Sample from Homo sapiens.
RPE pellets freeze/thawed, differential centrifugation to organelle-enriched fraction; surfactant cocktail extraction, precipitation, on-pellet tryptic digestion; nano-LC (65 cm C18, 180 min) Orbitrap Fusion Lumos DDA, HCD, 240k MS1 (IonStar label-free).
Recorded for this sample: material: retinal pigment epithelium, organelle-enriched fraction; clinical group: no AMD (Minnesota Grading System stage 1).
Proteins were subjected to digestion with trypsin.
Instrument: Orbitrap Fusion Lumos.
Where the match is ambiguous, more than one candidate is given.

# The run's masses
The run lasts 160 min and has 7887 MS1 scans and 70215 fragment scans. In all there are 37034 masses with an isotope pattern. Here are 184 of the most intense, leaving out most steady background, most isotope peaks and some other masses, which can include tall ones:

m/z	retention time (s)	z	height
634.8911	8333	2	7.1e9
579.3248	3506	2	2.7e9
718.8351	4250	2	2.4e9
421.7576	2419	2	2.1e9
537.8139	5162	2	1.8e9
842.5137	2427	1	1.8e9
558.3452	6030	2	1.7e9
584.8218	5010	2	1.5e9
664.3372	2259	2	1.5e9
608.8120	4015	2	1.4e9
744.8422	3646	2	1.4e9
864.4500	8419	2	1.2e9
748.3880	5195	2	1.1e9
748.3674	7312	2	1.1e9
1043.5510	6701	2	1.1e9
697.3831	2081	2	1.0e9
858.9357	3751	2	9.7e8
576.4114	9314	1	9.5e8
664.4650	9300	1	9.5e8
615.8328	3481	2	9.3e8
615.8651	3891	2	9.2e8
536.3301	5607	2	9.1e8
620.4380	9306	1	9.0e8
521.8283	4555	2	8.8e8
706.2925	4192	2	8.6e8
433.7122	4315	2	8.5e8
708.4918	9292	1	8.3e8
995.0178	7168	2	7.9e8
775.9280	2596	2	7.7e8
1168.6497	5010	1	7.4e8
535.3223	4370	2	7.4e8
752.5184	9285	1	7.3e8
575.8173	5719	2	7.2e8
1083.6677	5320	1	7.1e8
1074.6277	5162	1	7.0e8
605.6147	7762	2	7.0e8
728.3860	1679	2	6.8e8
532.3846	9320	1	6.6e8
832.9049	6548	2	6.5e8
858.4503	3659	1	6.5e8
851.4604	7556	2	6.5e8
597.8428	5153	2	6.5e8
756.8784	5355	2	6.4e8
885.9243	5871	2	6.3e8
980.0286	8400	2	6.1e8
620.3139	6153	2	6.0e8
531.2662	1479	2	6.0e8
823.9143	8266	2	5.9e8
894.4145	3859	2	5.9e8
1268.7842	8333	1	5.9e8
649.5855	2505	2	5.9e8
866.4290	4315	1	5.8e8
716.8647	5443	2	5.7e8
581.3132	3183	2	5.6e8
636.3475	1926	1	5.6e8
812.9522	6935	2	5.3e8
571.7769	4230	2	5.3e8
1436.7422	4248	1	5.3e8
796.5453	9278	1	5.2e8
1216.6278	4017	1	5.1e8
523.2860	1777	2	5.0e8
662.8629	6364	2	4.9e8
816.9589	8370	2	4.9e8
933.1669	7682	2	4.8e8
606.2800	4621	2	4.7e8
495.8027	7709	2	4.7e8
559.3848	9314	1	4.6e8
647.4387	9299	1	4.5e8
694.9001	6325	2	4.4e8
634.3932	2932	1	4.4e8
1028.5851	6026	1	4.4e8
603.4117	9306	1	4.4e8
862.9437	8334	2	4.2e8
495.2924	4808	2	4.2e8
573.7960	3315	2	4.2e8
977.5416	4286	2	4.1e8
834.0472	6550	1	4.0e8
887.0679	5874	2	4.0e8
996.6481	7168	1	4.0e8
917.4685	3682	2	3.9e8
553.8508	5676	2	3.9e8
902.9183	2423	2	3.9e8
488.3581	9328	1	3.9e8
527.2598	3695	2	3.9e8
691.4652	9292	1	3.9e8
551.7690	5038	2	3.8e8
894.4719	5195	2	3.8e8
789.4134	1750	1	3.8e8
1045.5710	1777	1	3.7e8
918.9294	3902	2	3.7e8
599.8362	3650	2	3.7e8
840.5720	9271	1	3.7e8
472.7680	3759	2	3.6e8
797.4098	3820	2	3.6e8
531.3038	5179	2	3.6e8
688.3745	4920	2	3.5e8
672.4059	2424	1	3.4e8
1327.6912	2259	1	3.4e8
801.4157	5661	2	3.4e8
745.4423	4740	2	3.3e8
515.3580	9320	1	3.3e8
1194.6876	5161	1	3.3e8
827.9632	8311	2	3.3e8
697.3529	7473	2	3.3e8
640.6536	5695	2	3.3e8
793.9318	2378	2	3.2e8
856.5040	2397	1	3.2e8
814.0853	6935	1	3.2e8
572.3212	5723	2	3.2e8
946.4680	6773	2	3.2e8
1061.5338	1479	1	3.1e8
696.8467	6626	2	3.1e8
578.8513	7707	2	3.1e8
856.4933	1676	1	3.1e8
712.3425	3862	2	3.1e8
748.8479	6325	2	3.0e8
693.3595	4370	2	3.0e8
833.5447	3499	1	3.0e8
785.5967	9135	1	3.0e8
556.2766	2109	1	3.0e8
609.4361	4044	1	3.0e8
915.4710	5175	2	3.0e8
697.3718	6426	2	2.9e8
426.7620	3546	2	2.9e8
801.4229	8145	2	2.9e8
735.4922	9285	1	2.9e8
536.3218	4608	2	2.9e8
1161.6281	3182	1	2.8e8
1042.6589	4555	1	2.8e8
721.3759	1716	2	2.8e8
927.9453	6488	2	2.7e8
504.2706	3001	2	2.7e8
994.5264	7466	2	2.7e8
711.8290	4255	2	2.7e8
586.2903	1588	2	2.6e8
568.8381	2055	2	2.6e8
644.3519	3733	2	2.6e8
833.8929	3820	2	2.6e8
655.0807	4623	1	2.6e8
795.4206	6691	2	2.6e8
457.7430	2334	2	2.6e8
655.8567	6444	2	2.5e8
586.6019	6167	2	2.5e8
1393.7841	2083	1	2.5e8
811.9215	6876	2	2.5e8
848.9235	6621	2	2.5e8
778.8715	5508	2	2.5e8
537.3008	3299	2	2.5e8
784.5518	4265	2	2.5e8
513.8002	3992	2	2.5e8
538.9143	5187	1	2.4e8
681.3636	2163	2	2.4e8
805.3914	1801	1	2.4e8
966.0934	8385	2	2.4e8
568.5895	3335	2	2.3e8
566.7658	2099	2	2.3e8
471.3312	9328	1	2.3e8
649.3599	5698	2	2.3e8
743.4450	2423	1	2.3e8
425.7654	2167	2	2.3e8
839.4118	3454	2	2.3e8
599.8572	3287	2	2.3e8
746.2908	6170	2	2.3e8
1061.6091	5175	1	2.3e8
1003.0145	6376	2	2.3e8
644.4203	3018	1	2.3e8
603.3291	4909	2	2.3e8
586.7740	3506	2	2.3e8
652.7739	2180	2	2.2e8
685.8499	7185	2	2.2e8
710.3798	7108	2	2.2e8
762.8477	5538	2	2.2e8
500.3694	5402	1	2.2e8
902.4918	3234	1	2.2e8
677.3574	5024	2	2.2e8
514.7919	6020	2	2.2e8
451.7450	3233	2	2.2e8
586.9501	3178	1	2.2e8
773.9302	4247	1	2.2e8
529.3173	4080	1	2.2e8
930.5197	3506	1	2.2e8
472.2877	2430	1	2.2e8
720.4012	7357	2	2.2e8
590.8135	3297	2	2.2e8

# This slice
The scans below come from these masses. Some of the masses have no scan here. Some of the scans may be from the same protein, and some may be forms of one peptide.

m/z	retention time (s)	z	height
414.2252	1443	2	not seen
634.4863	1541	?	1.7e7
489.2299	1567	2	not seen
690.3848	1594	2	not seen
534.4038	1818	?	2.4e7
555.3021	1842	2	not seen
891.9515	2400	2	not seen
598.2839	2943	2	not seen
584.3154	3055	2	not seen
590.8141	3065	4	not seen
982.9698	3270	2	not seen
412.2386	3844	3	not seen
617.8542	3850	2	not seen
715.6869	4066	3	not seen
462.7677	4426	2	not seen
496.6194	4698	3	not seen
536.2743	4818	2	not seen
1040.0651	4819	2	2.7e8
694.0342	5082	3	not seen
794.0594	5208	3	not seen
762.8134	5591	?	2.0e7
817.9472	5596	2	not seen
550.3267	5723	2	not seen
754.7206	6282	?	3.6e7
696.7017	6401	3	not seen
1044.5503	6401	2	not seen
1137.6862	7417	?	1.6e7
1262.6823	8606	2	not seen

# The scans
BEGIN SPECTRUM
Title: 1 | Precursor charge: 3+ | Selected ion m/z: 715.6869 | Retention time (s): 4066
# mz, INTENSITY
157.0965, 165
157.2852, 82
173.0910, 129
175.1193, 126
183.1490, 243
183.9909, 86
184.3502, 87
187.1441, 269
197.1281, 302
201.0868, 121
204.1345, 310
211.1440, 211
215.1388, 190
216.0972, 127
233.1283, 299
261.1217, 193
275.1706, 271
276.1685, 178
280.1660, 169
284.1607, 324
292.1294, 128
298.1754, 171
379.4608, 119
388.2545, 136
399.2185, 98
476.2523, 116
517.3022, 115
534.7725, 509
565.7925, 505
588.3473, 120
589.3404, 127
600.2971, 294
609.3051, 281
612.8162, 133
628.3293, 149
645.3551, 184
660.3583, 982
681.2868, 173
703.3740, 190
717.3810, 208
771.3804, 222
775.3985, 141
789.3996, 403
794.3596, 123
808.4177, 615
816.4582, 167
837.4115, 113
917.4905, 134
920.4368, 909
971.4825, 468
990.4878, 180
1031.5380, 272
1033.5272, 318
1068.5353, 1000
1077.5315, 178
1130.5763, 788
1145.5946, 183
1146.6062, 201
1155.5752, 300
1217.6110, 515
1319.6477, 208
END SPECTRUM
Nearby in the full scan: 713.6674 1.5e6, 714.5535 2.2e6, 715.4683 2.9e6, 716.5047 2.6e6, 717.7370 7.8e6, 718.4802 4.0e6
Best candidate: FKAELADSQSPYYQELAGK (confidence 0.99)
From: Interphotoreceptor matrix proteoglycan 1 (IMPG1, Q17R60)
Fragment matches: 204.1345 -> y2, 275.1706 -> y3, 276.1685 -> b2, 388.2545 -> y4, 476.2523 -> b4, 517.3022 -> y5, 534.7725 -> y9^2, 589.3404 -> b5, 628.3293 -> y6-NH3, 645.3551 -> y6, 681.2868 -> int(PYYQE), 775.3985 -> b7, 808.4177 -> y7, 971.4825 -> y8, 990.4878 -> b9, 1068.5353 -> y9, 1077.5315 -> b10, 1155.5752 -> y10
Apparently also in the isolation window: ITSPLMEPSSIEK/2 at m/z 716.37, with 215.1388 -> b2, 660.3583 -> y6, 789.3996 -> y7, 920.4368 -> y8, 1033.5272 -> y9, 1130.5763 -> y10, 1217.6110 -> y11

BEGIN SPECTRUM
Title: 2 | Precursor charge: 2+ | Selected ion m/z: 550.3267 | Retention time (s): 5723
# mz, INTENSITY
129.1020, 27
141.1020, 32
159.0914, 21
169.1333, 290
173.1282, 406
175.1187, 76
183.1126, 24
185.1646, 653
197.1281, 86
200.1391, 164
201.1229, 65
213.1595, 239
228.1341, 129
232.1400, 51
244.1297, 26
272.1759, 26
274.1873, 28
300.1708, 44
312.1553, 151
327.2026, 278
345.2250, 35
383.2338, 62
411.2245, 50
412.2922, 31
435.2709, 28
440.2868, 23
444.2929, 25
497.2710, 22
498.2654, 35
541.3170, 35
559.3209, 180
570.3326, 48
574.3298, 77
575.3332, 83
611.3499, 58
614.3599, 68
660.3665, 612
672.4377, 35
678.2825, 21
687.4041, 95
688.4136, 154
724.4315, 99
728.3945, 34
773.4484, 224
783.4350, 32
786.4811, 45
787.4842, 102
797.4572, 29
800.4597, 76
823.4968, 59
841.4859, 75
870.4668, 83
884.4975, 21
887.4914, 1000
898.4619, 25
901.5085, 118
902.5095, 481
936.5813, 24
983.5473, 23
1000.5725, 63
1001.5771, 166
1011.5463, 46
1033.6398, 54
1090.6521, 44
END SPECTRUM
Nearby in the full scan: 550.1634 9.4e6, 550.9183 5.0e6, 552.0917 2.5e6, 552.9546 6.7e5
Best candidate: VINITS[+27.9949]VLGR (confidence 0.90)
From: Retinol dehydrogenase 5 (RDH5, Q92781)
Fragment matches: 175.1187 -> y1, 185.1646 -> a2, 200.1391 -> int(IN-CO), 213.1595 -> b2, 228.1341 -> int(IN), 232.1400 -> y2, 327.2026 -> b3, 345.2250 -> y3, 412.2922 -> a4, 440.2868 -> b4, 444.2929 -> y4, 541.3170 -> prec-H2O^2, 559.3209 -> y5, 660.3665 -> y6, 773.4484 -> y7, 870.4668 -> y8-NH3, 887.4914 -> y8, 983.5473 -> y9-NH3, 1000.5725 -> y9

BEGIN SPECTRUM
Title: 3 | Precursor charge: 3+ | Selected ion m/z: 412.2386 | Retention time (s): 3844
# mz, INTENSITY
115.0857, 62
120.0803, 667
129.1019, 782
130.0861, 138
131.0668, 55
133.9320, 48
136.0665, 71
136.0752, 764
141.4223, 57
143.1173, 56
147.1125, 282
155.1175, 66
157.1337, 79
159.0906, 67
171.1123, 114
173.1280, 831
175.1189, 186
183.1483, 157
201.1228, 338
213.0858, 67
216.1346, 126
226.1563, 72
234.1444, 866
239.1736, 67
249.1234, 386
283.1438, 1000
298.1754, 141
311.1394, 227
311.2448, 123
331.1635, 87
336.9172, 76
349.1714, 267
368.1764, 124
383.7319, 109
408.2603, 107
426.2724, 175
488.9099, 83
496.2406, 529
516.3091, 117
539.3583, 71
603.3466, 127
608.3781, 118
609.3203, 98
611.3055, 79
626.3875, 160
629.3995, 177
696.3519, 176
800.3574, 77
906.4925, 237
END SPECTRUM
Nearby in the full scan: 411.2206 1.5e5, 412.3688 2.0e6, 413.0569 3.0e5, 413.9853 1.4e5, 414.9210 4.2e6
Best candidate: TVKPLSLFDSK (confidence 0.99)
From: Rab3 GTPase-activating protein non-catalytic subunit (RAB3GAP2, Q9H2M9)
Fragment matches: 120.0803 -> Imm-F, 129.1019 -> y1-H2O, 130.0861 -> y1-NH3, 147.1125 -> y1, 173.1280 -> a2, 201.1228 -> b2, 216.1346 -> y2-H2O, 226.1563 -> int(KP), 234.1444 -> y2, 298.1754 -> int(PLS), 331.1635 -> y3-H2O, 349.1714 -> y3, 408.2603 -> b4-H2O, 426.2724 -> b4, 496.2406 -> y4, 539.3583 -> b5, 608.3781 -> b6-H2O, 609.3203 -> y5, 626.3875 -> b6, 696.3519 -> y6, 906.4925 -> y8

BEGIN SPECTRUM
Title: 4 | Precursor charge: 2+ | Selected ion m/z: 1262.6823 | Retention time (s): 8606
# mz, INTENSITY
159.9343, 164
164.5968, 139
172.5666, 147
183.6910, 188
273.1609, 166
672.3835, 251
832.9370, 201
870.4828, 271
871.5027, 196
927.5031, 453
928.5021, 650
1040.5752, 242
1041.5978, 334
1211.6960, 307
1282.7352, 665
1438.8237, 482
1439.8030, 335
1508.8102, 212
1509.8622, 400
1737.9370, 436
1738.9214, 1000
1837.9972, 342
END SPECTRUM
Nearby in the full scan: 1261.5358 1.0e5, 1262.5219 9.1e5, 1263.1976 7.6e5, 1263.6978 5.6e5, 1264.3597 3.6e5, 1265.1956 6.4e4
Best candidate: unassigned

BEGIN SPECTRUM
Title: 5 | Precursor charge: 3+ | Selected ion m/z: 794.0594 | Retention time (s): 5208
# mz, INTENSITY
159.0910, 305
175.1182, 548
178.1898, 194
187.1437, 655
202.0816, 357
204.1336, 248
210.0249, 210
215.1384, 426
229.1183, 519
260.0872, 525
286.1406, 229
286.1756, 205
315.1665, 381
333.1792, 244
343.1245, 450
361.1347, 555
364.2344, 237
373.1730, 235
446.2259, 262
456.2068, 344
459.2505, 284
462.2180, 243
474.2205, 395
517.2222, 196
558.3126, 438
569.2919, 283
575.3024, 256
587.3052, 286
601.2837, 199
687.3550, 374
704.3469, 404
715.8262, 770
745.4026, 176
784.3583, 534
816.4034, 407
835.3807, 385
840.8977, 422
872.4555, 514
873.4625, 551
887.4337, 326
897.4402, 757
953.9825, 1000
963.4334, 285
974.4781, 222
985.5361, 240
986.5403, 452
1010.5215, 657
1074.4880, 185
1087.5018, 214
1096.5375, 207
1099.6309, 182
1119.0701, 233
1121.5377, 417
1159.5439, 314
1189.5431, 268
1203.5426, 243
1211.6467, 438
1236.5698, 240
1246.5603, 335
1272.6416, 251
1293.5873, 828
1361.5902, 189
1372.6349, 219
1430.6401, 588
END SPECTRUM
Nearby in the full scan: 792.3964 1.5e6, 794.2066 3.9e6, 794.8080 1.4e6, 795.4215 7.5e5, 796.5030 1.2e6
Best candidate: SGDTLLLLHHGDFSAEEVFHR (confidence 0.99)
From: Transmembrane protein 43 (TMEM43, Q9BTV4)
Fragment matches: 175.1182 -> y1, 187.1437 -> int(TL-CO), 215.1384 -> int(TL), 229.1183 -> int(EV), 260.0872 -> b3, 343.1245 -> b4-H2O, 361.1347 -> b4, 364.2344 -> int(LLH), 446.2259 -> a5, 456.2068 -> b5-H2O, 459.2505 -> y3, 474.2205 -> b5, 558.3126 -> y4, 569.2919 -> b6-H2O, 587.3052 -> b6, 687.3550 -> y5, 715.8262 -> y12^2, 784.3583 -> y13^2, 816.4034 -> y6, 840.8977 -> y14^2, 887.4337 -> y7, 897.4402 -> y15^2, 953.9825 -> y16^2, 974.4781 -> y8, 1010.5215 -> y17^2, 1121.5377 -> y9, 1236.5698 -> y10, 1293.5873 -> y11, 1430.6401 -> y12

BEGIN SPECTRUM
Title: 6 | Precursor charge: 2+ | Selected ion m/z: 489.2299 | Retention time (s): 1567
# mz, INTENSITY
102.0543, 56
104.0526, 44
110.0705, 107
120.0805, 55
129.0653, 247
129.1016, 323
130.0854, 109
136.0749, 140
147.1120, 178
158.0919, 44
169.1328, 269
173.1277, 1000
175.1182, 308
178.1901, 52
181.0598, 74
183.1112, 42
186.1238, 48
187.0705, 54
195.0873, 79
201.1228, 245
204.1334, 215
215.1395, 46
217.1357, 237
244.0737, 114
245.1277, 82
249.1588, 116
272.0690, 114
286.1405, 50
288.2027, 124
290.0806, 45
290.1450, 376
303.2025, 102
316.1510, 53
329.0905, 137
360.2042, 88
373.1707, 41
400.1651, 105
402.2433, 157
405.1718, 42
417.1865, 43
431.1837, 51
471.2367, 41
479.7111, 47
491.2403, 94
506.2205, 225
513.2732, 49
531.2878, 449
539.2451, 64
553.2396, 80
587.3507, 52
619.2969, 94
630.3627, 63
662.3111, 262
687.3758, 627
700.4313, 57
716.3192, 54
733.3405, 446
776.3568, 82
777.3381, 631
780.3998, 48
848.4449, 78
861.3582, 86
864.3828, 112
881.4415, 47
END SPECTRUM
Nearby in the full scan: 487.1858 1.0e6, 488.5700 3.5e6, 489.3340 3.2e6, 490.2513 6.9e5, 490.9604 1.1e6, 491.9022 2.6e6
Best candidate: EC[+57.0215]GVENIR via the M+1 peak (confidence 0.90)
Fragment matches: 102.0543 -> a1, 158.0919 -> y1-NH3, 175.1182 -> y1, 272.0690 -> b2-H2O, 286.1405 -> int(GVE), 288.2027 -> y2, 290.0806 -> b2, 329.0905 -> b3-H2O, 402.2433 -> y3, 513.2732 -> y4-H2O, 531.2878 -> y4, 630.3627 -> y5, 687.3758 -> y6
Apparently also in the isolation window: SLDGSVDER/2 at m/z 489.23, with 201.1228 -> b2, 316.1510 -> b3, 373.1707 -> b4, 662.3111 -> y6, 777.3381 -> y7

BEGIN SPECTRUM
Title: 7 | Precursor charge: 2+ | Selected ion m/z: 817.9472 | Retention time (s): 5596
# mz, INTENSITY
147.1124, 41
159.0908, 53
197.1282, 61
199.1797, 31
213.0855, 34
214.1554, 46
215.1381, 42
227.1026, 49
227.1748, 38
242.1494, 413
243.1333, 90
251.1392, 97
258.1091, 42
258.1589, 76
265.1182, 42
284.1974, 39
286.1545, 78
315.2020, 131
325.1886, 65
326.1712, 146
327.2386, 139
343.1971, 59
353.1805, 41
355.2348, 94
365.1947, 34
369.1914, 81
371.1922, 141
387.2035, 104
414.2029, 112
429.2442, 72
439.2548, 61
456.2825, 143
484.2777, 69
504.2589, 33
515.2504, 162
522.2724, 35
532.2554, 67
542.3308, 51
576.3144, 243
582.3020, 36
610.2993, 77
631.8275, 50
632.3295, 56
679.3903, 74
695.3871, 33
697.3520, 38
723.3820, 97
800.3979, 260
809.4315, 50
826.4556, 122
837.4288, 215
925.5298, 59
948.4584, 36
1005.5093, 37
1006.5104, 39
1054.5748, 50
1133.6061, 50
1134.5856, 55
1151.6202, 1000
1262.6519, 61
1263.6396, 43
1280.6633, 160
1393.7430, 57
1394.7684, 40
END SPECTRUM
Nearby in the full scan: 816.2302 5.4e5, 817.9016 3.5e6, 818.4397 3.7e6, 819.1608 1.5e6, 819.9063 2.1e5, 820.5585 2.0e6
Best candidate: AGLLEPEVFHLNPAK (confidence 0.99)
From: Carnitine O-palmitoyltransferase 2, mitochondrial (CPT2, P23786)
Fragment matches: 147.1124 -> y1, 199.1797 -> int(LL-CO), 214.1554 -> a3, 215.1381 -> int(LE-CO), 227.1026 -> int(EP), 227.1748 -> int(LL), 242.1494 -> b3, 243.1333 -> int(LE), 284.1974 -> int(GLL), 315.2020 -> y3, 325.1886 -> int(LNP), 326.1712 -> int(PEV), 327.2386 -> a4, 355.2348 -> b4, 365.1947 -> int(HLN), 429.2442 -> y4, 456.2825 -> a5, 484.2777 -> b5, 542.3308 -> y5, 576.3144 -> y10^2, 610.2993 -> int(PEVFH), 631.8275 -> y11-H2O^2, 632.3295 -> y11-NH3^2, 679.3903 -> y6, 723.3820 -> int(PEVFHL), 809.4315 -> b8, 826.4556 -> y7, 925.5298 -> y8, 1054.5748 -> y9, 1133.6061 -> y10-H2O, 1134.5856 -> y10-NH3, 1151.6202 -> y10, 1262.6519 -> y11-H2O, 1263.6396 -> y11-NH3, 1280.6633 -> y11, 1393.7430 -> y12

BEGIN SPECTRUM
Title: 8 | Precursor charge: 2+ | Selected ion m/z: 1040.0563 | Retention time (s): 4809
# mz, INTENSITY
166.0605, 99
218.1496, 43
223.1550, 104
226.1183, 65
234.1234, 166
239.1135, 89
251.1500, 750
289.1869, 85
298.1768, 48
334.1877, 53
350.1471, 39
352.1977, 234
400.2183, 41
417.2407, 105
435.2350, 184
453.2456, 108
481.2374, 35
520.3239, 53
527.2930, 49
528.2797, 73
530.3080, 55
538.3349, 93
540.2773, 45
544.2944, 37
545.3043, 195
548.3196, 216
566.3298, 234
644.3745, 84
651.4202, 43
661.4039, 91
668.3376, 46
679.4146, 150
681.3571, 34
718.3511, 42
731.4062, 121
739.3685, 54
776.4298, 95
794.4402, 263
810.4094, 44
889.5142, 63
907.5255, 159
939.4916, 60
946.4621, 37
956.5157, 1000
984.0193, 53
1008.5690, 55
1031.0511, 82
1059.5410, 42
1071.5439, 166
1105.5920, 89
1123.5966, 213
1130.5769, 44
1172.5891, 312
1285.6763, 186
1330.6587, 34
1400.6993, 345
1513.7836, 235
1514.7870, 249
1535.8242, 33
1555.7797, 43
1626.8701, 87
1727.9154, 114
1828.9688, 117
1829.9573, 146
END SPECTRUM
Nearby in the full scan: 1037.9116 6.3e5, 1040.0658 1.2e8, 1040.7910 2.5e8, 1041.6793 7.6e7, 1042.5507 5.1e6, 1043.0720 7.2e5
Best candidate: LHTTLLDITDPQSVQQAAK (confidence 0.99)
From: Retinol dehydrogenase 5 (RDH5, Q92781)
Fragment matches: 218.1496 -> y2, 223.1550 -> a2, 226.1183 -> int(PQ), 239.1135 -> int(HT), 251.1500 -> b2, 289.1869 -> y3, 334.1877 -> b3-H2O, 352.1977 -> b3, 400.2183 -> y4-NH3, 417.2407 -> y4, 435.2350 -> b4-H2O, 453.2456 -> b4, 528.2797 -> y5-NH3, 538.3349 -> a5, 540.2773 -> int(PQSVQ), 545.3043 -> y5, 548.3196 -> b5-H2O, 566.3298 -> b5, 644.3745 -> y6, 651.4202 -> a6, 661.4039 -> b6-H2O, 668.3376 -> int(PQSVQQ), 679.4146 -> b6, 731.4062 -> y7, 776.4298 -> b7-H2O, 794.4402 -> b7, 889.5142 -> b8-H2O, 907.5255 -> b8, 939.4916 -> y9-NH3, 956.5157 -> y9, 1008.5690 -> b9, 1031.0511 -> prec-H2O^2, 1071.5439 -> y10, 1105.5920 -> b10-H2O, 1123.5966 -> b10, 1172.5891 -> y11, 1285.6763 -> y12, 1400.6993 -> y13, 1513.7836 -> y14, 1514.7870 -> y14 M+1, 1626.8701 -> y15, 1727.9154 -> y16, 1828.9688 -> y17, 1829.9573 -> y17 M+1

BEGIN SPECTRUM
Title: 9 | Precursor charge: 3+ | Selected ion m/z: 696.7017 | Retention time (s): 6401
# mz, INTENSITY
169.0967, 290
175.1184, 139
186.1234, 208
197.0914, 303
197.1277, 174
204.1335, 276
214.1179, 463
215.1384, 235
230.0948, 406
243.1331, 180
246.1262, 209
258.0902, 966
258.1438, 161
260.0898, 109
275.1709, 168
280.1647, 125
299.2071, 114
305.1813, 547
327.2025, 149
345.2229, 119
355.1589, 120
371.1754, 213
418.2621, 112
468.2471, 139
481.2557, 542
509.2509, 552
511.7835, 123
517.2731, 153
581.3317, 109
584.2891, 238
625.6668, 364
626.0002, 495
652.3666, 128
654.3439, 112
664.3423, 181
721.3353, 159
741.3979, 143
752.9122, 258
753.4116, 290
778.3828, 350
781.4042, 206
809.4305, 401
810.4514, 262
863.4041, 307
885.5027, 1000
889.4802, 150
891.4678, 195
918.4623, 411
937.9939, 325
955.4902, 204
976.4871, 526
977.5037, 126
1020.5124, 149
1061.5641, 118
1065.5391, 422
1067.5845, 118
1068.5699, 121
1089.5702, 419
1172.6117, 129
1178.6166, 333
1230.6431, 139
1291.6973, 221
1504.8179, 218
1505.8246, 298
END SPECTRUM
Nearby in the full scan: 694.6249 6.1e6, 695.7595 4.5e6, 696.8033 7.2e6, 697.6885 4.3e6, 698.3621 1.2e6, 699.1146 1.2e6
Best candidate: VNPC[+57.0215]IGGVILFHETLYQK (confidence 0.99)
From: Fructose-bisphosphate aldolase A (ALDOA, P04075)
Fragment matches: 186.1234 -> a2, 197.0914 -> b2-NH3, 214.1179 -> b2, 258.1438 -> y2-NH3, 275.1709 -> y2, 327.2025 -> int(IGGV), 371.1754 -> int(PC[+57.0215]I), 584.2891 -> b5, 625.6668 -> y16^3, 626.0002 -> y16^3 M+1, 652.3666 -> y5, 654.3439 -> b12^2, 752.9122 -> y13^2, 753.4116 -> y13^2 M+1, 781.4042 -> y6, 889.4802 -> y15^2, 918.4623 -> y7, 937.9939 -> y16^2, 1065.5391 -> y8, 1178.6166 -> y9, 1291.6973 -> y10, 1504.8179 -> y13, 1505.8246 -> y13 M+1

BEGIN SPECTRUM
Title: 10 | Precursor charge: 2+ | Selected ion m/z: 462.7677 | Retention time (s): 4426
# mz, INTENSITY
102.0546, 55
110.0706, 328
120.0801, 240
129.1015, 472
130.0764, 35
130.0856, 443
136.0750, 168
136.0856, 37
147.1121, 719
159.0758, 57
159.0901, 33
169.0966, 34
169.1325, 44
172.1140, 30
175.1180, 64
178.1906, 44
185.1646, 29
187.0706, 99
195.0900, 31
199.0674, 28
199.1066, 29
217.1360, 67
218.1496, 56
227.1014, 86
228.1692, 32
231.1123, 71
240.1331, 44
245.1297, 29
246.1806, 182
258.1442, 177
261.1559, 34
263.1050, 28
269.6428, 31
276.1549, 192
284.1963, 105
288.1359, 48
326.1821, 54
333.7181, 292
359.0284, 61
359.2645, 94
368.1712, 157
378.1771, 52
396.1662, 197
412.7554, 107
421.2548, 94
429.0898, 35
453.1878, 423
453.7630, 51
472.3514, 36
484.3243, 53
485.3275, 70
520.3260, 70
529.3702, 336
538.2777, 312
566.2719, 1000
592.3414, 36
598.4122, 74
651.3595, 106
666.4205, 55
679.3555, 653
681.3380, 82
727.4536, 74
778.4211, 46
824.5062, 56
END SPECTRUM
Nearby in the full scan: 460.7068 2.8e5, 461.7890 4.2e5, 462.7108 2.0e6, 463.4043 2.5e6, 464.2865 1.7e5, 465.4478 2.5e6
Best candidate: [-17.0265]-QFHGLLVK (confidence 0.99)
From: ATP-binding cassette sub-family A member 2 (ABCA2, Q9BZC7)
Fragment matches: 110.0706 -> Imm-H, 120.0801 -> Imm-F, 129.1015 -> y1-H2O, 130.0856 -> y1-NH3, 147.1121 -> y1, 228.1692 -> y2-H2O, 231.1123 -> a2, 246.1806 -> y2, 284.1963 -> int(GLL), 333.7181 -> y6^2, 359.2645 -> y3, 368.1712 -> a3, 396.1662 -> b3, 421.2548 -> int(HGLL), 453.1878 -> b4, 453.7630 -> prec-H2O^2, 472.3514 -> y4, 529.3702 -> y5, 538.2777 -> a5, 566.2719 -> b5, 651.3595 -> a6, 679.3555 -> b6, 778.4211 -> b7

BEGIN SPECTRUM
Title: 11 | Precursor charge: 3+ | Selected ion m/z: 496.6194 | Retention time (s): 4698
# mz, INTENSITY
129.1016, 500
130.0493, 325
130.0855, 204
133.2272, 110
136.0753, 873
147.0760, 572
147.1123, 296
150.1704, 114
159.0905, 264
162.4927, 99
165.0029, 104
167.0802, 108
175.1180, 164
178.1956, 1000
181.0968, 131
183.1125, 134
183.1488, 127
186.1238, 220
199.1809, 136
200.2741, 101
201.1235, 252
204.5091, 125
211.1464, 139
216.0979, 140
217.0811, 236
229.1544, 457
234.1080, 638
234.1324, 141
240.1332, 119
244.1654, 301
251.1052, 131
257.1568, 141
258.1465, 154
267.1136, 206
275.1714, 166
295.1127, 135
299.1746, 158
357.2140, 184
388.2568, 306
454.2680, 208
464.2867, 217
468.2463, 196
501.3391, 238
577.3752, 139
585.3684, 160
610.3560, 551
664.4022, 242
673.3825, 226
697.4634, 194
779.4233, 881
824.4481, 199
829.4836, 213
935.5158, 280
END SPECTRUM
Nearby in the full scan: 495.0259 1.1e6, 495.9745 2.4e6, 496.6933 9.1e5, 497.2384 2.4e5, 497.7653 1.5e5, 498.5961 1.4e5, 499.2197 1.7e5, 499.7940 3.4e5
Best candidate: KIDPVGVDYILQK (confidence 0.99)
From: Bridge-like lipid transfer protein family member 1 (BLTP1, Q2LD37)
Fragment matches: 129.1016 -> y1-H2O, 130.0855 -> y1-NH3, 136.0753 -> Imm-Y, 147.1123 -> y1, 258.1465 -> y2-NH3, 275.1714 -> y2, 357.2140 -> b3, 388.2568 -> y3, 454.2680 -> b4, 468.2463 -> int(PVGVD), 501.3391 -> y4, 610.3560 -> b6, 664.4022 -> y5, 779.4233 -> y6, 824.4481 -> b8, 935.5158 -> y8

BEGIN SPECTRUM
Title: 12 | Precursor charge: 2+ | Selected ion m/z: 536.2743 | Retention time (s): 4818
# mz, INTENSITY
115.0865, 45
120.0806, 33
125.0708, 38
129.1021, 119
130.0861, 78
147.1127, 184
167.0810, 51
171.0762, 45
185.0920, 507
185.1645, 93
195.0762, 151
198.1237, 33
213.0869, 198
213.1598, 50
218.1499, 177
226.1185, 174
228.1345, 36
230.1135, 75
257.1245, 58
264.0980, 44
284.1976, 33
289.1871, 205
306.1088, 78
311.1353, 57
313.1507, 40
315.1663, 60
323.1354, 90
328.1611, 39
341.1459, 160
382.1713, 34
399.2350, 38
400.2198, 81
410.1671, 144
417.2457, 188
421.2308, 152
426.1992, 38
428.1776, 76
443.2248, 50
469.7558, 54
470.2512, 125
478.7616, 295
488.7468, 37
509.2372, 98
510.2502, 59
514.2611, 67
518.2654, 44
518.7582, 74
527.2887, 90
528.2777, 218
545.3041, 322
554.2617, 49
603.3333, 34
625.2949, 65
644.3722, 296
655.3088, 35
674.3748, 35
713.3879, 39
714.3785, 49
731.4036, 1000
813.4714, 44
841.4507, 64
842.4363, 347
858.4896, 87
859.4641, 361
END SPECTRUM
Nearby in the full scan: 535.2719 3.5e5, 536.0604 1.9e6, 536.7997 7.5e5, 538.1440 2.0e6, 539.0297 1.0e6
Compared with scan 8, the neutral mass is about 1007.56 Da lighter. Recurring here: that scan's y2, y3, y4, y5, y6 and y7.
Best candidate: DPQSVQQAAK (confidence 0.99)
From: Retinol dehydrogenase 5 (RDH5, Q92781)
Fragment matches: 129.1021 -> y1-H2O, 130.0861 -> y1-NH3, 147.1127 -> y1, 185.0920 -> a2, 195.0762 -> b2-H2O, 198.1237 -> int(PQ-CO), 213.0869 -> b2, 218.1499 -> y2, 226.1185 -> int(PQ), 228.1345 -> int(VQ), 257.1245 -> int(QQ), 289.1871 -> y3, 313.1507 -> a3, 315.1663 -> int(QSV), 323.1354 -> b3-H2O, 328.1611 -> int(QQA), 341.1459 -> b3, 399.2350 -> y4-H2O, 400.2198 -> y4-NH3, 410.1671 -> b4-H2O, 417.2457 -> y4, 421.2308 -> y8-H2O^2, 428.1776 -> b4, 443.2248 -> int(QSVQ), 469.7558 -> y9-H2O^2, 470.2512 -> y9-NH3^2, 478.7616 -> y9^2, 509.2372 -> b5-H2O, 528.2777 -> y5-NH3, 545.3041 -> y5, 644.3722 -> y6, 655.3088 -> b6, 713.3879 -> y7-H2O, 714.3785 -> y7-NH3, 731.4036 -> y7, 841.4507 -> y8-H2O, 842.4363 -> y8-NH3, 859.4641 -> y8

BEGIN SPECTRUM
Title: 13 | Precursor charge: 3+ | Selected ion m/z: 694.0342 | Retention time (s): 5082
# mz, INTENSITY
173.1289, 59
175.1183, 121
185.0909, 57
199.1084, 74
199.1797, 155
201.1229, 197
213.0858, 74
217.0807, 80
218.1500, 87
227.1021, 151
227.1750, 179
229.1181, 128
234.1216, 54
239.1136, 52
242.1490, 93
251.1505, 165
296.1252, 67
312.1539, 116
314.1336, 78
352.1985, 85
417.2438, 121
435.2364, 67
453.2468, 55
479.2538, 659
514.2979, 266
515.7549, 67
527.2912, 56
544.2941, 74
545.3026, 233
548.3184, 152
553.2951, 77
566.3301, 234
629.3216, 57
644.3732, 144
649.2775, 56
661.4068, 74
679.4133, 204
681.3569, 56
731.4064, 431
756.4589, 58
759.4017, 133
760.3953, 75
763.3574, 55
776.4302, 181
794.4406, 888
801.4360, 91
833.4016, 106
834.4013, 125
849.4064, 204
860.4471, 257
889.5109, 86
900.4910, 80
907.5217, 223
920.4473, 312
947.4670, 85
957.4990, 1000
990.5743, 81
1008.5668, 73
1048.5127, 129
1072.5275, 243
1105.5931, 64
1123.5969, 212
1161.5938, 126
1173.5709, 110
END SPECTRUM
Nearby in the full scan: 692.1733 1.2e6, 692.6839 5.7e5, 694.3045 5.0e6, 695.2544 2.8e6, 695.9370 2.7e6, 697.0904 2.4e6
Compared with scan 8, this peptide measures about 0.98 Da heavier. Recurring here: scan 8's b8, b9, b10, y2, y4, y5, y6 and y7. Shifted by that mass: scan 8's y9 to 957.4990, y10 to 1072.5275, y11 to 1173.5709.
Best candidate: LHTTLLDITDPQ[+0.9840]SVQQAAK (confidence 0.99)
From: Retinol dehydrogenase 5 (RDH5, Q92781)
Fragment matches: 185.0909 -> int(DP-CO), 199.1084 -> int(PQ[+0.9840]-CO), 199.1797 -> int(LL-CO), 201.1229 -> y2-NH3, 213.0858 -> int(DP), 217.0807 -> int(TD), 218.1500 -> y2, 227.1021 -> int(PQ[+0.9840]), 227.1750 -> int(LL), 229.1181 -> int(LD), 239.1136 -> int(HT), 251.1505 -> b2, 296.1252 -> int(TDP-H2O), 314.1336 -> int(TDP), 352.1985 -> b3, 417.2438 -> y4, 435.2364 -> b4-H2O, 453.2468 -> b4, 479.2538 -> y9^2, 545.3026 -> y5, 548.3184 -> b5-H2O, 553.2951 -> b10-H2O^2, 566.3301 -> b5, 644.3732 -> y6, 661.4068 -> b6-H2O, 679.4133 -> b6, 731.4064 -> y7, 759.4017 -> b14-H2O^2, 776.4302 -> b7-H2O, 794.4406 -> b7, 860.4471 -> y8, 889.5109 -> b8-H2O, 907.5217 -> b8, 957.4990 -> y9, 1008.5668 -> b9, 1072.5275 -> y10, 1105.5931 -> b10-H2O, 1123.5969 -> b10, 1173.5709 -> y11

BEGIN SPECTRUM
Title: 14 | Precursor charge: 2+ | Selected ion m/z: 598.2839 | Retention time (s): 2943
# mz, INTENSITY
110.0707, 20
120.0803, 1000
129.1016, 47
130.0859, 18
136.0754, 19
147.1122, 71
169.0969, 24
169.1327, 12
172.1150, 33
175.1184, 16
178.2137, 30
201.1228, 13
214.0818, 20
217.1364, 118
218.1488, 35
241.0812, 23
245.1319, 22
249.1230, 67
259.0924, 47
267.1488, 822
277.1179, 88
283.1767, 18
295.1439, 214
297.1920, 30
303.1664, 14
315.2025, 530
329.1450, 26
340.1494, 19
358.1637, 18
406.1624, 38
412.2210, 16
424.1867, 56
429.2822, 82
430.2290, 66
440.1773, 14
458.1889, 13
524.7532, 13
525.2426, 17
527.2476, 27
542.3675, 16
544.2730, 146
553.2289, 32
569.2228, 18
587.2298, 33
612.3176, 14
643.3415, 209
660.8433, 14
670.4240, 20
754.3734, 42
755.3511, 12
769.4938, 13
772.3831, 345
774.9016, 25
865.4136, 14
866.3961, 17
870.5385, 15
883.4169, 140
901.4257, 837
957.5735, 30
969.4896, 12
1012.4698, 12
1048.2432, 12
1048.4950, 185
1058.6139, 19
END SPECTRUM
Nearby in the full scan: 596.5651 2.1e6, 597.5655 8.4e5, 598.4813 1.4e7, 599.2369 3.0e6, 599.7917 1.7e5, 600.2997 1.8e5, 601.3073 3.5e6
Best candidate: FFEEVNDPAK (confidence 0.99)
From: Very long-chain specific acyl-CoA dehydrogenase, mitochondrial (ACADVL, P49748)
Fragment matches: 120.0803 -> Imm-F, 129.1016 -> y1-H2O, 130.0859 -> y1-NH3, 147.1122 -> y1, 169.0969 -> int(PA), 201.1228 -> y2-NH3, 218.1488 -> y2, 241.0812 -> int(EE-H2O), 249.1230 -> int(FE-CO), 259.0924 -> int(EE), 267.1488 -> a2, 277.1179 -> int(FE), 295.1439 -> b2, 297.1920 -> y3-H2O, 315.2025 -> y3, 329.1450 -> int(VND), 340.1494 -> int(EEV-H2O), 358.1637 -> int(EEV), 406.1624 -> int(FEE), 412.2210 -> y4-H2O, 424.1867 -> b3, 430.2290 -> y4, 458.1889 -> int(EVND), 524.7532 -> y9^2, 527.2476 -> y5-NH3, 544.2730 -> y5, 553.2289 -> b4, 643.3415 -> y6, 754.3734 -> y7-H2O, 755.3511 -> y7-NH3, 772.3831 -> y7, 883.4169 -> y8-H2O, 901.4257 -> y8, 1048.4950 -> y9

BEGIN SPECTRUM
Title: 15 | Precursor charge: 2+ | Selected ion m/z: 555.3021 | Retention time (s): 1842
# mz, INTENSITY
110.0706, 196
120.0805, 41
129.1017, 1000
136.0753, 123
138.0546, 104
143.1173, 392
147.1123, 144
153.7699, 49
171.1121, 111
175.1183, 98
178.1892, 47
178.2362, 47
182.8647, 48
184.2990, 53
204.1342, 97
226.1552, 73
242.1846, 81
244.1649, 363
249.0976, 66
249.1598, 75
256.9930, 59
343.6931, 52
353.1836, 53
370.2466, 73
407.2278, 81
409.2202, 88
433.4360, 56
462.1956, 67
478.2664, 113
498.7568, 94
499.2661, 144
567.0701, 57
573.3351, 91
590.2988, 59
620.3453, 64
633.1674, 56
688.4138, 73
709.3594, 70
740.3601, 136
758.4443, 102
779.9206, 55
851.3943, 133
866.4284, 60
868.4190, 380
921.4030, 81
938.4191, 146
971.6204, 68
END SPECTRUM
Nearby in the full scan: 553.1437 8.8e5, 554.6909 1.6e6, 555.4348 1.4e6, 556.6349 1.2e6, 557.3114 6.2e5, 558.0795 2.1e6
Best candidate: LKQFDAYPK (confidence 0.99)
From: Endoplasmic reticulum-Golgi intermediate compartment protein 3 (ERGIC3, Q9Y282)
Fragment matches: 120.0805 -> Imm-F, 129.1017 -> y1-H2O, 136.0753 -> Imm-Y, 147.1123 -> y1, 226.1552 -> y2-H2O, 242.1846 -> b2, 244.1649 -> y2, 370.2466 -> b3, 407.2278 -> y3, 462.1956 -> int(QFDA), 478.2664 -> y4, 498.7568 -> y8^2, 740.3601 -> y6, 851.3943 -> y7-NH3, 866.4284 -> b7, 868.4190 -> y7

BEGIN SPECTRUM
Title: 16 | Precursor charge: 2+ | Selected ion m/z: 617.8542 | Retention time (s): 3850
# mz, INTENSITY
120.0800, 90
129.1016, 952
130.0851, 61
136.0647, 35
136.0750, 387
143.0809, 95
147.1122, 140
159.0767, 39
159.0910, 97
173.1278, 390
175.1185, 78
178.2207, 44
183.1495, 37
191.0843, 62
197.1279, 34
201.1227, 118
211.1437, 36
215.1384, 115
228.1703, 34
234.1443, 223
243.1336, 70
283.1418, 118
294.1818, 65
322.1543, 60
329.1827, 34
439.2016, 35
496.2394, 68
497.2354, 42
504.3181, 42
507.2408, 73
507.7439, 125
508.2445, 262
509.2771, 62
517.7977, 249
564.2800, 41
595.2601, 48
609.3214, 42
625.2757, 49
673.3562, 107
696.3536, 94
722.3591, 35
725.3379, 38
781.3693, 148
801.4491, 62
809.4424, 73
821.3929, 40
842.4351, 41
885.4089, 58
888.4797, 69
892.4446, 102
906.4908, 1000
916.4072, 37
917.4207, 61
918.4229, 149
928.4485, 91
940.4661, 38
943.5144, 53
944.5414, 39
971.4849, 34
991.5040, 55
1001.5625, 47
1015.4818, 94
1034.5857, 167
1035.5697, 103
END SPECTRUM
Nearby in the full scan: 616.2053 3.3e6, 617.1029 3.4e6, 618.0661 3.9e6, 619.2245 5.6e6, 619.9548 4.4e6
The same neutral mass as scan 3, at another charge and at about the same time. Recurring here: that scan's b2, y1, y2, y4, y5, y6 and y8.
Best candidate: TVKPLSLFDSK (confidence 0.99)
From: Rab3 GTPase-activating protein non-catalytic subunit (RAB3GAP2, Q9H2M9)
Fragment matches: 120.0800 -> Imm-F, 129.1016 -> y1-H2O, 130.0851 -> y1-NH3, 147.1122 -> y1, 173.1278 -> a2, 201.1227 -> b2, 234.1443 -> y2, 496.2394 -> y4, 517.7977 -> y9^2, 609.3214 -> y5, 673.3562 -> int(PLSLFD), 696.3536 -> y6, 809.4424 -> y7, 888.4797 -> y8-H2O, 906.4908 -> y8, 1001.5625 -> b9, 1034.5857 -> y9

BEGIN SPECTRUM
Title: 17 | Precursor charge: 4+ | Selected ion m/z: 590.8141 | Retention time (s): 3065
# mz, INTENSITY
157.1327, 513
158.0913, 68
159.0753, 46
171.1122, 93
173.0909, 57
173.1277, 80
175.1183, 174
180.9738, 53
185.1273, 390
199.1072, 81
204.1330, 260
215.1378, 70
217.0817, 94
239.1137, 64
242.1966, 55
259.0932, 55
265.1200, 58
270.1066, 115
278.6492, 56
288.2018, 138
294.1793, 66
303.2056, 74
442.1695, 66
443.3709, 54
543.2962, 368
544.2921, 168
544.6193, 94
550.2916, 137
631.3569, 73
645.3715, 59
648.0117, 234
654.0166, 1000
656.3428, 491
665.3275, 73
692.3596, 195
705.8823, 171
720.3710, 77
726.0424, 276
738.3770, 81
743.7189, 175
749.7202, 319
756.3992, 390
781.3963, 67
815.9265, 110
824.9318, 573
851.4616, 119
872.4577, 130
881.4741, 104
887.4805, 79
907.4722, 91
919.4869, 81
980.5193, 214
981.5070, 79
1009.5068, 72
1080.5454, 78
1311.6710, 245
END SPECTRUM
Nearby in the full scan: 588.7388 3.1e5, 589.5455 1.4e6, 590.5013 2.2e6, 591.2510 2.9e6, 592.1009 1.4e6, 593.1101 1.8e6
Best candidate: IATDPTIHTVPEGRPVNVC[+57.0215]VGK (confidence 0.99)
From: Alpha-1,2-mannosyltransferase ALG9 (ALG9, Q9H6U8)
Fragment matches: 157.1327 -> a2, 171.1122 -> int(PT-CO), 173.0909 -> int(AT), 185.1273 -> b2, 199.1072 -> int(PT), 204.1330 -> y2, 215.1378 -> int(TI), 217.0817 -> int(TD), 239.1137 -> int(HT), 303.2056 -> y3, 543.2962 -> y10^2, 550.2916 -> y15^3, 654.0166 -> y18^3, 656.3428 -> y12^2, 692.3596 -> y19^3, 705.8823 -> y13^2, 726.0424 -> y20^3, 749.7202 -> y21^3, 756.3992 -> y14^2, 815.9265 -> y15-H2O^2, 824.9318 -> y15^2, 872.4577 -> y8, 881.4741 -> y16^2, 980.5193 -> y18^2, 1311.6710 -> y12

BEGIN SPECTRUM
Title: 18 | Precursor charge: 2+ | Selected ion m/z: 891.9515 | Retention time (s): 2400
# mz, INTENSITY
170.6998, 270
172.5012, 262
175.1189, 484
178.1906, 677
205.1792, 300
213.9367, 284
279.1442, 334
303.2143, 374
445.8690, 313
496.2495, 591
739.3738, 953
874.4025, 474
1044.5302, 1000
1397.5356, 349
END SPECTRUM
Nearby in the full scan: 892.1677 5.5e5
Best candidate: [-17.0265]-QRLDKDGIPVSSEAER (confidence 0.60)
From: Endoplasmic reticulum-Golgi intermediate compartment protein 3 (ERGIC3, Q9Y282), if the peptide is right
Fragment matches: 175.1189 -> y1, 496.2495 -> b4, 739.3738 -> b6, 1044.5302 -> y10

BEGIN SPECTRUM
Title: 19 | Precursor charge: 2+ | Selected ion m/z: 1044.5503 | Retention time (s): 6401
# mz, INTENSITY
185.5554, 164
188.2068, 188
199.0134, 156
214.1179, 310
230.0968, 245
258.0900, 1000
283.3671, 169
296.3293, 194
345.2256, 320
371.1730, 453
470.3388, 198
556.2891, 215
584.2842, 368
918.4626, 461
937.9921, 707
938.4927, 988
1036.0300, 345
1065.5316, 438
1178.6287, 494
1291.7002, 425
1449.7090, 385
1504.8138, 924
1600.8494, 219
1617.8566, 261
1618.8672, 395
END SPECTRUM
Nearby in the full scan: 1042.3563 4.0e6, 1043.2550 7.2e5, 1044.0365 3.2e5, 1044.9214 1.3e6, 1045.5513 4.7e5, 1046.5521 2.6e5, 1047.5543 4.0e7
The same neutral mass as scan 9, in a different charge state and at about the same time. Shared peaks include scan 9's b2, b5, y7, y8, y10, y13 and y16^2.
Best candidate: VNPC[+57.0215]IGGVILFHETLYQK (confidence 0.90)
From: Fructose-bisphosphate aldolase A (ALDOA, P04075)
Fragment matches: 214.1179 -> b2, 230.0968 -> int(PC[+57.0215]-CO), 258.0900 -> int(PC[+57.0215]), 371.1730 -> int(PC[+57.0215]I), 556.2891 -> a5, 584.2842 -> b5, 918.4626 -> y7, 937.9921 -> y16^2, 938.4927 -> y16^2 M+1, 1036.0300 -> prec-NH3^2, 1065.5316 -> y8, 1291.7002 -> y10, 1504.8138 -> y13

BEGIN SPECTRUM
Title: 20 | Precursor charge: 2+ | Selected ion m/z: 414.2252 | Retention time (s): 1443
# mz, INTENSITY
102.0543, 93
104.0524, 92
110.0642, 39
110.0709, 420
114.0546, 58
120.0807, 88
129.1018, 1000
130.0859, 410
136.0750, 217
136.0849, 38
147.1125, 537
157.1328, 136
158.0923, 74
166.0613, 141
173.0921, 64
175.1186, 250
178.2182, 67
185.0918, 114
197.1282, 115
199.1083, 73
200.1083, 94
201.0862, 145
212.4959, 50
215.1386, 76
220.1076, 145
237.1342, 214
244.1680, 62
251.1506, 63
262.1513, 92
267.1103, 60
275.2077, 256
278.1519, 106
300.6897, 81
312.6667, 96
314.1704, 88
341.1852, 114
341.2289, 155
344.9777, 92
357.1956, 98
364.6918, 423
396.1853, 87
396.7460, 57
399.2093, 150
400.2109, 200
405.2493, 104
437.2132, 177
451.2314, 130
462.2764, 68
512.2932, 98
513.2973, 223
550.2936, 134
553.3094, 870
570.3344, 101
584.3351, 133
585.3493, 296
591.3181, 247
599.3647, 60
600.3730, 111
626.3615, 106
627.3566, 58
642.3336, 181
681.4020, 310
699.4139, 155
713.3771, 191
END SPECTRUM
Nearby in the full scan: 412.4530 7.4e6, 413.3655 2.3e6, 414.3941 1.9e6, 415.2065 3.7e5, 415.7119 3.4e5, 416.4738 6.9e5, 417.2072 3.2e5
Best candidate: VHEALMK (confidence 0.99)
From: Sodium-driven chloride bicarbonate exchanger (SLC4A10, Q6U841)
Fragment matches: 102.0543 -> Imm-E, 104.0524 -> Imm-M, 110.0709 -> Imm-H, 129.1018 -> y1-H2O, 130.0859 -> y1-NH3, 147.1125 -> y1, 237.1342 -> b2, 278.1519 -> y2, 314.1704 -> int(EAL), 364.6918 -> y6^2, 437.2132 -> b4, 451.2314 -> int(HEAL), 462.2764 -> y4, 550.2936 -> b5, 591.3181 -> y5

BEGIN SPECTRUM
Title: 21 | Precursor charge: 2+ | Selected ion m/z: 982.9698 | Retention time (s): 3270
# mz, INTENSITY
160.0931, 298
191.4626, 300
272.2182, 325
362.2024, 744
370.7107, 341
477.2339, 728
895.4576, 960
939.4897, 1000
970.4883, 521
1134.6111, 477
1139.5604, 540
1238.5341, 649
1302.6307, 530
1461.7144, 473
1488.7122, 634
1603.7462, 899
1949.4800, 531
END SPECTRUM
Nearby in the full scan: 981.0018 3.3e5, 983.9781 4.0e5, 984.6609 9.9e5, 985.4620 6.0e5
Best candidate: AVTELGRPDAEYWN[+0.9840]SQK (confidence 0.90)
From: HLA class II histocompatibility antigen, DRB1 beta chain (HLA-DRB1, P01911) (or a close relative)
Fragment matches: 362.2024 -> y3, 477.2339 -> y4, 939.4897 -> b9, 1139.5604 -> b11, 1238.5341 -> y10, 1302.6307 -> b12, 1488.7122 -> b13, 1603.7462 -> b14

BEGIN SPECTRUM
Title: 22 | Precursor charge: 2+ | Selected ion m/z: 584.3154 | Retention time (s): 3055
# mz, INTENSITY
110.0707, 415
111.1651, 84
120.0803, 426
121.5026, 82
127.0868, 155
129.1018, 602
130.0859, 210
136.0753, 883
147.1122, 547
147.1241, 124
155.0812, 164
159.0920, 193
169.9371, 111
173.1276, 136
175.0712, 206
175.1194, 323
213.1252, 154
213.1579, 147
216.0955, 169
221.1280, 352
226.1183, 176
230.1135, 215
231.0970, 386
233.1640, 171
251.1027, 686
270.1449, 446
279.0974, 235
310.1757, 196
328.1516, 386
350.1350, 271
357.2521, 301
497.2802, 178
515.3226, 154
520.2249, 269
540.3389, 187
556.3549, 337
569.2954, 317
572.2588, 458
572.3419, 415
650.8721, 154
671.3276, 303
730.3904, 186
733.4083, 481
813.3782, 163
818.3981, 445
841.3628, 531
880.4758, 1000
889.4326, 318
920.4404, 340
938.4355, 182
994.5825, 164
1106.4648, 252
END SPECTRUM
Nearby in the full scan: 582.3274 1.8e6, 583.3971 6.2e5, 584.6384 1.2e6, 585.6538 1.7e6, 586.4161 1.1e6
Best candidate: SSIFEEISKK (confidence 0.90)
From: Spatacsin (SPG11, Q96JI7)
Fragment matches: 120.0803 -> Imm-F, 129.1018 -> y1-H2O, 130.0859 -> y1-NH3, 147.1122 -> y1, 175.0712 -> b2, 270.1449 -> b3-H2O, 497.2802 -> y8^2, 733.4083 -> y6, 880.4758 -> y7

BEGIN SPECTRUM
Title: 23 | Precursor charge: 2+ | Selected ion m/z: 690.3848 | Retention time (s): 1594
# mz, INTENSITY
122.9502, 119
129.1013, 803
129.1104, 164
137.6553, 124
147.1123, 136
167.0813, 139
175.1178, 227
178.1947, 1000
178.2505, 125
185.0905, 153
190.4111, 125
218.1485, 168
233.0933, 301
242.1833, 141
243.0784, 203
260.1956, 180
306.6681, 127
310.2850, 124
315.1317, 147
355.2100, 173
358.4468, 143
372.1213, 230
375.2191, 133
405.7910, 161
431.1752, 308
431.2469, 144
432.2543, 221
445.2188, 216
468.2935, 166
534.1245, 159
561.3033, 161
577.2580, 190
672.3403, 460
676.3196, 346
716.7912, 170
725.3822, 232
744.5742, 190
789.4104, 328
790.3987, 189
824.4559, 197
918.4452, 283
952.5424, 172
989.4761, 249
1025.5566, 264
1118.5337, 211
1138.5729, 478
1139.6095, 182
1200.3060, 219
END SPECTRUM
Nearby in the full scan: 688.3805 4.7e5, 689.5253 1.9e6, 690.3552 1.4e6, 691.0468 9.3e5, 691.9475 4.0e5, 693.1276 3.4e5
Best candidate: KLDAQVQELHAK (confidence 0.99)
From: Myosin-10 (MYH10, P35580)
Fragment matches: 129.1013 -> y1-H2O, 147.1123 -> y1, 218.1485 -> y2, 242.1833 -> b2, 355.2100 -> y3, 468.2935 -> y4, 725.3822 -> y6, 824.4559 -> y7, 1025.5566 -> b9, 1138.5729 -> y10
Apparently also in the isolation window: EMEAELEDERK/2 at m/z 689.81, with 432.2543 -> y3, 676.3196 -> y5, 789.4104 -> y6, 918.4452 -> y7

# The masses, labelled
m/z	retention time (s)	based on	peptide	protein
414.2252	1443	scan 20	VHEALMK	SLC4A10
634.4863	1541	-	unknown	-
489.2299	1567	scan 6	EC[+57.0215]GVENIR via the M+1 peak	-
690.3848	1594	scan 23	KLDAQVQELHAK	MYH10
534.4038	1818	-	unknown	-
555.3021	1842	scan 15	LKQFDAYPK	ERGIC3
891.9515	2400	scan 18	[-17.0265]-QRLDKDGIPVSSEAER (uncertain)	ERGIC3, if the peptide is right
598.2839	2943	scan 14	FFEEVNDPAK	ACADVL
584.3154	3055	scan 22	SSIFEEISKK	SPG11
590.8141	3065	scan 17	IATDPTIHTVPEGRPVNVC[+57.0215]VGK	ALG9
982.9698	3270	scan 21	AVTELGRPDAEYWN[+0.9840]SQK	HLA-DRB1 (or a close relative)
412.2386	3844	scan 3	TVKPLSLFDSK	RAB3GAP2
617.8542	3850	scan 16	TVKPLSLFDSK	RAB3GAP2
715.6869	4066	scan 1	FKAELADSQSPYYQELAGK	IMPG1
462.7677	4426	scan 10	[-17.0265]-QFHGLLVK	ABCA2
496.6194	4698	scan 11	KIDPVGVDYILQK	BLTP1
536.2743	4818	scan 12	DPQSVQQAAK	RDH5
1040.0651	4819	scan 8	LHTTLLDITDPQSVQQAAK	RDH5
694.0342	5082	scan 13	LHTTLLDITDPQ[+0.9840]SVQQAAK	RDH5
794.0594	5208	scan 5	SGDTLLLLHHGDFSAEEVFHR	TMEM43
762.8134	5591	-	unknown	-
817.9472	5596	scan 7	AGLLEPEVFHLNPAK	CPT2
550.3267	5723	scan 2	VINITS[+27.9949]VLGR	RDH5
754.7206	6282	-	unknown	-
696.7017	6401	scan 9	VNPC[+57.0215]IGGVILFHETLYQK	ALDOA
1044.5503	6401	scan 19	VNPC[+57.0215]IGGVILFHETLYQK	ALDOA
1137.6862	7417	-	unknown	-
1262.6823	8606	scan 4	unknown	-

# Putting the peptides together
- Scans 2, 8, 12 and 13: 3 peptides of Retinol dehydrogenase 5 (RDH5, Q92781). These scans cover residues 76-94 and 158-167 of its 318 residues.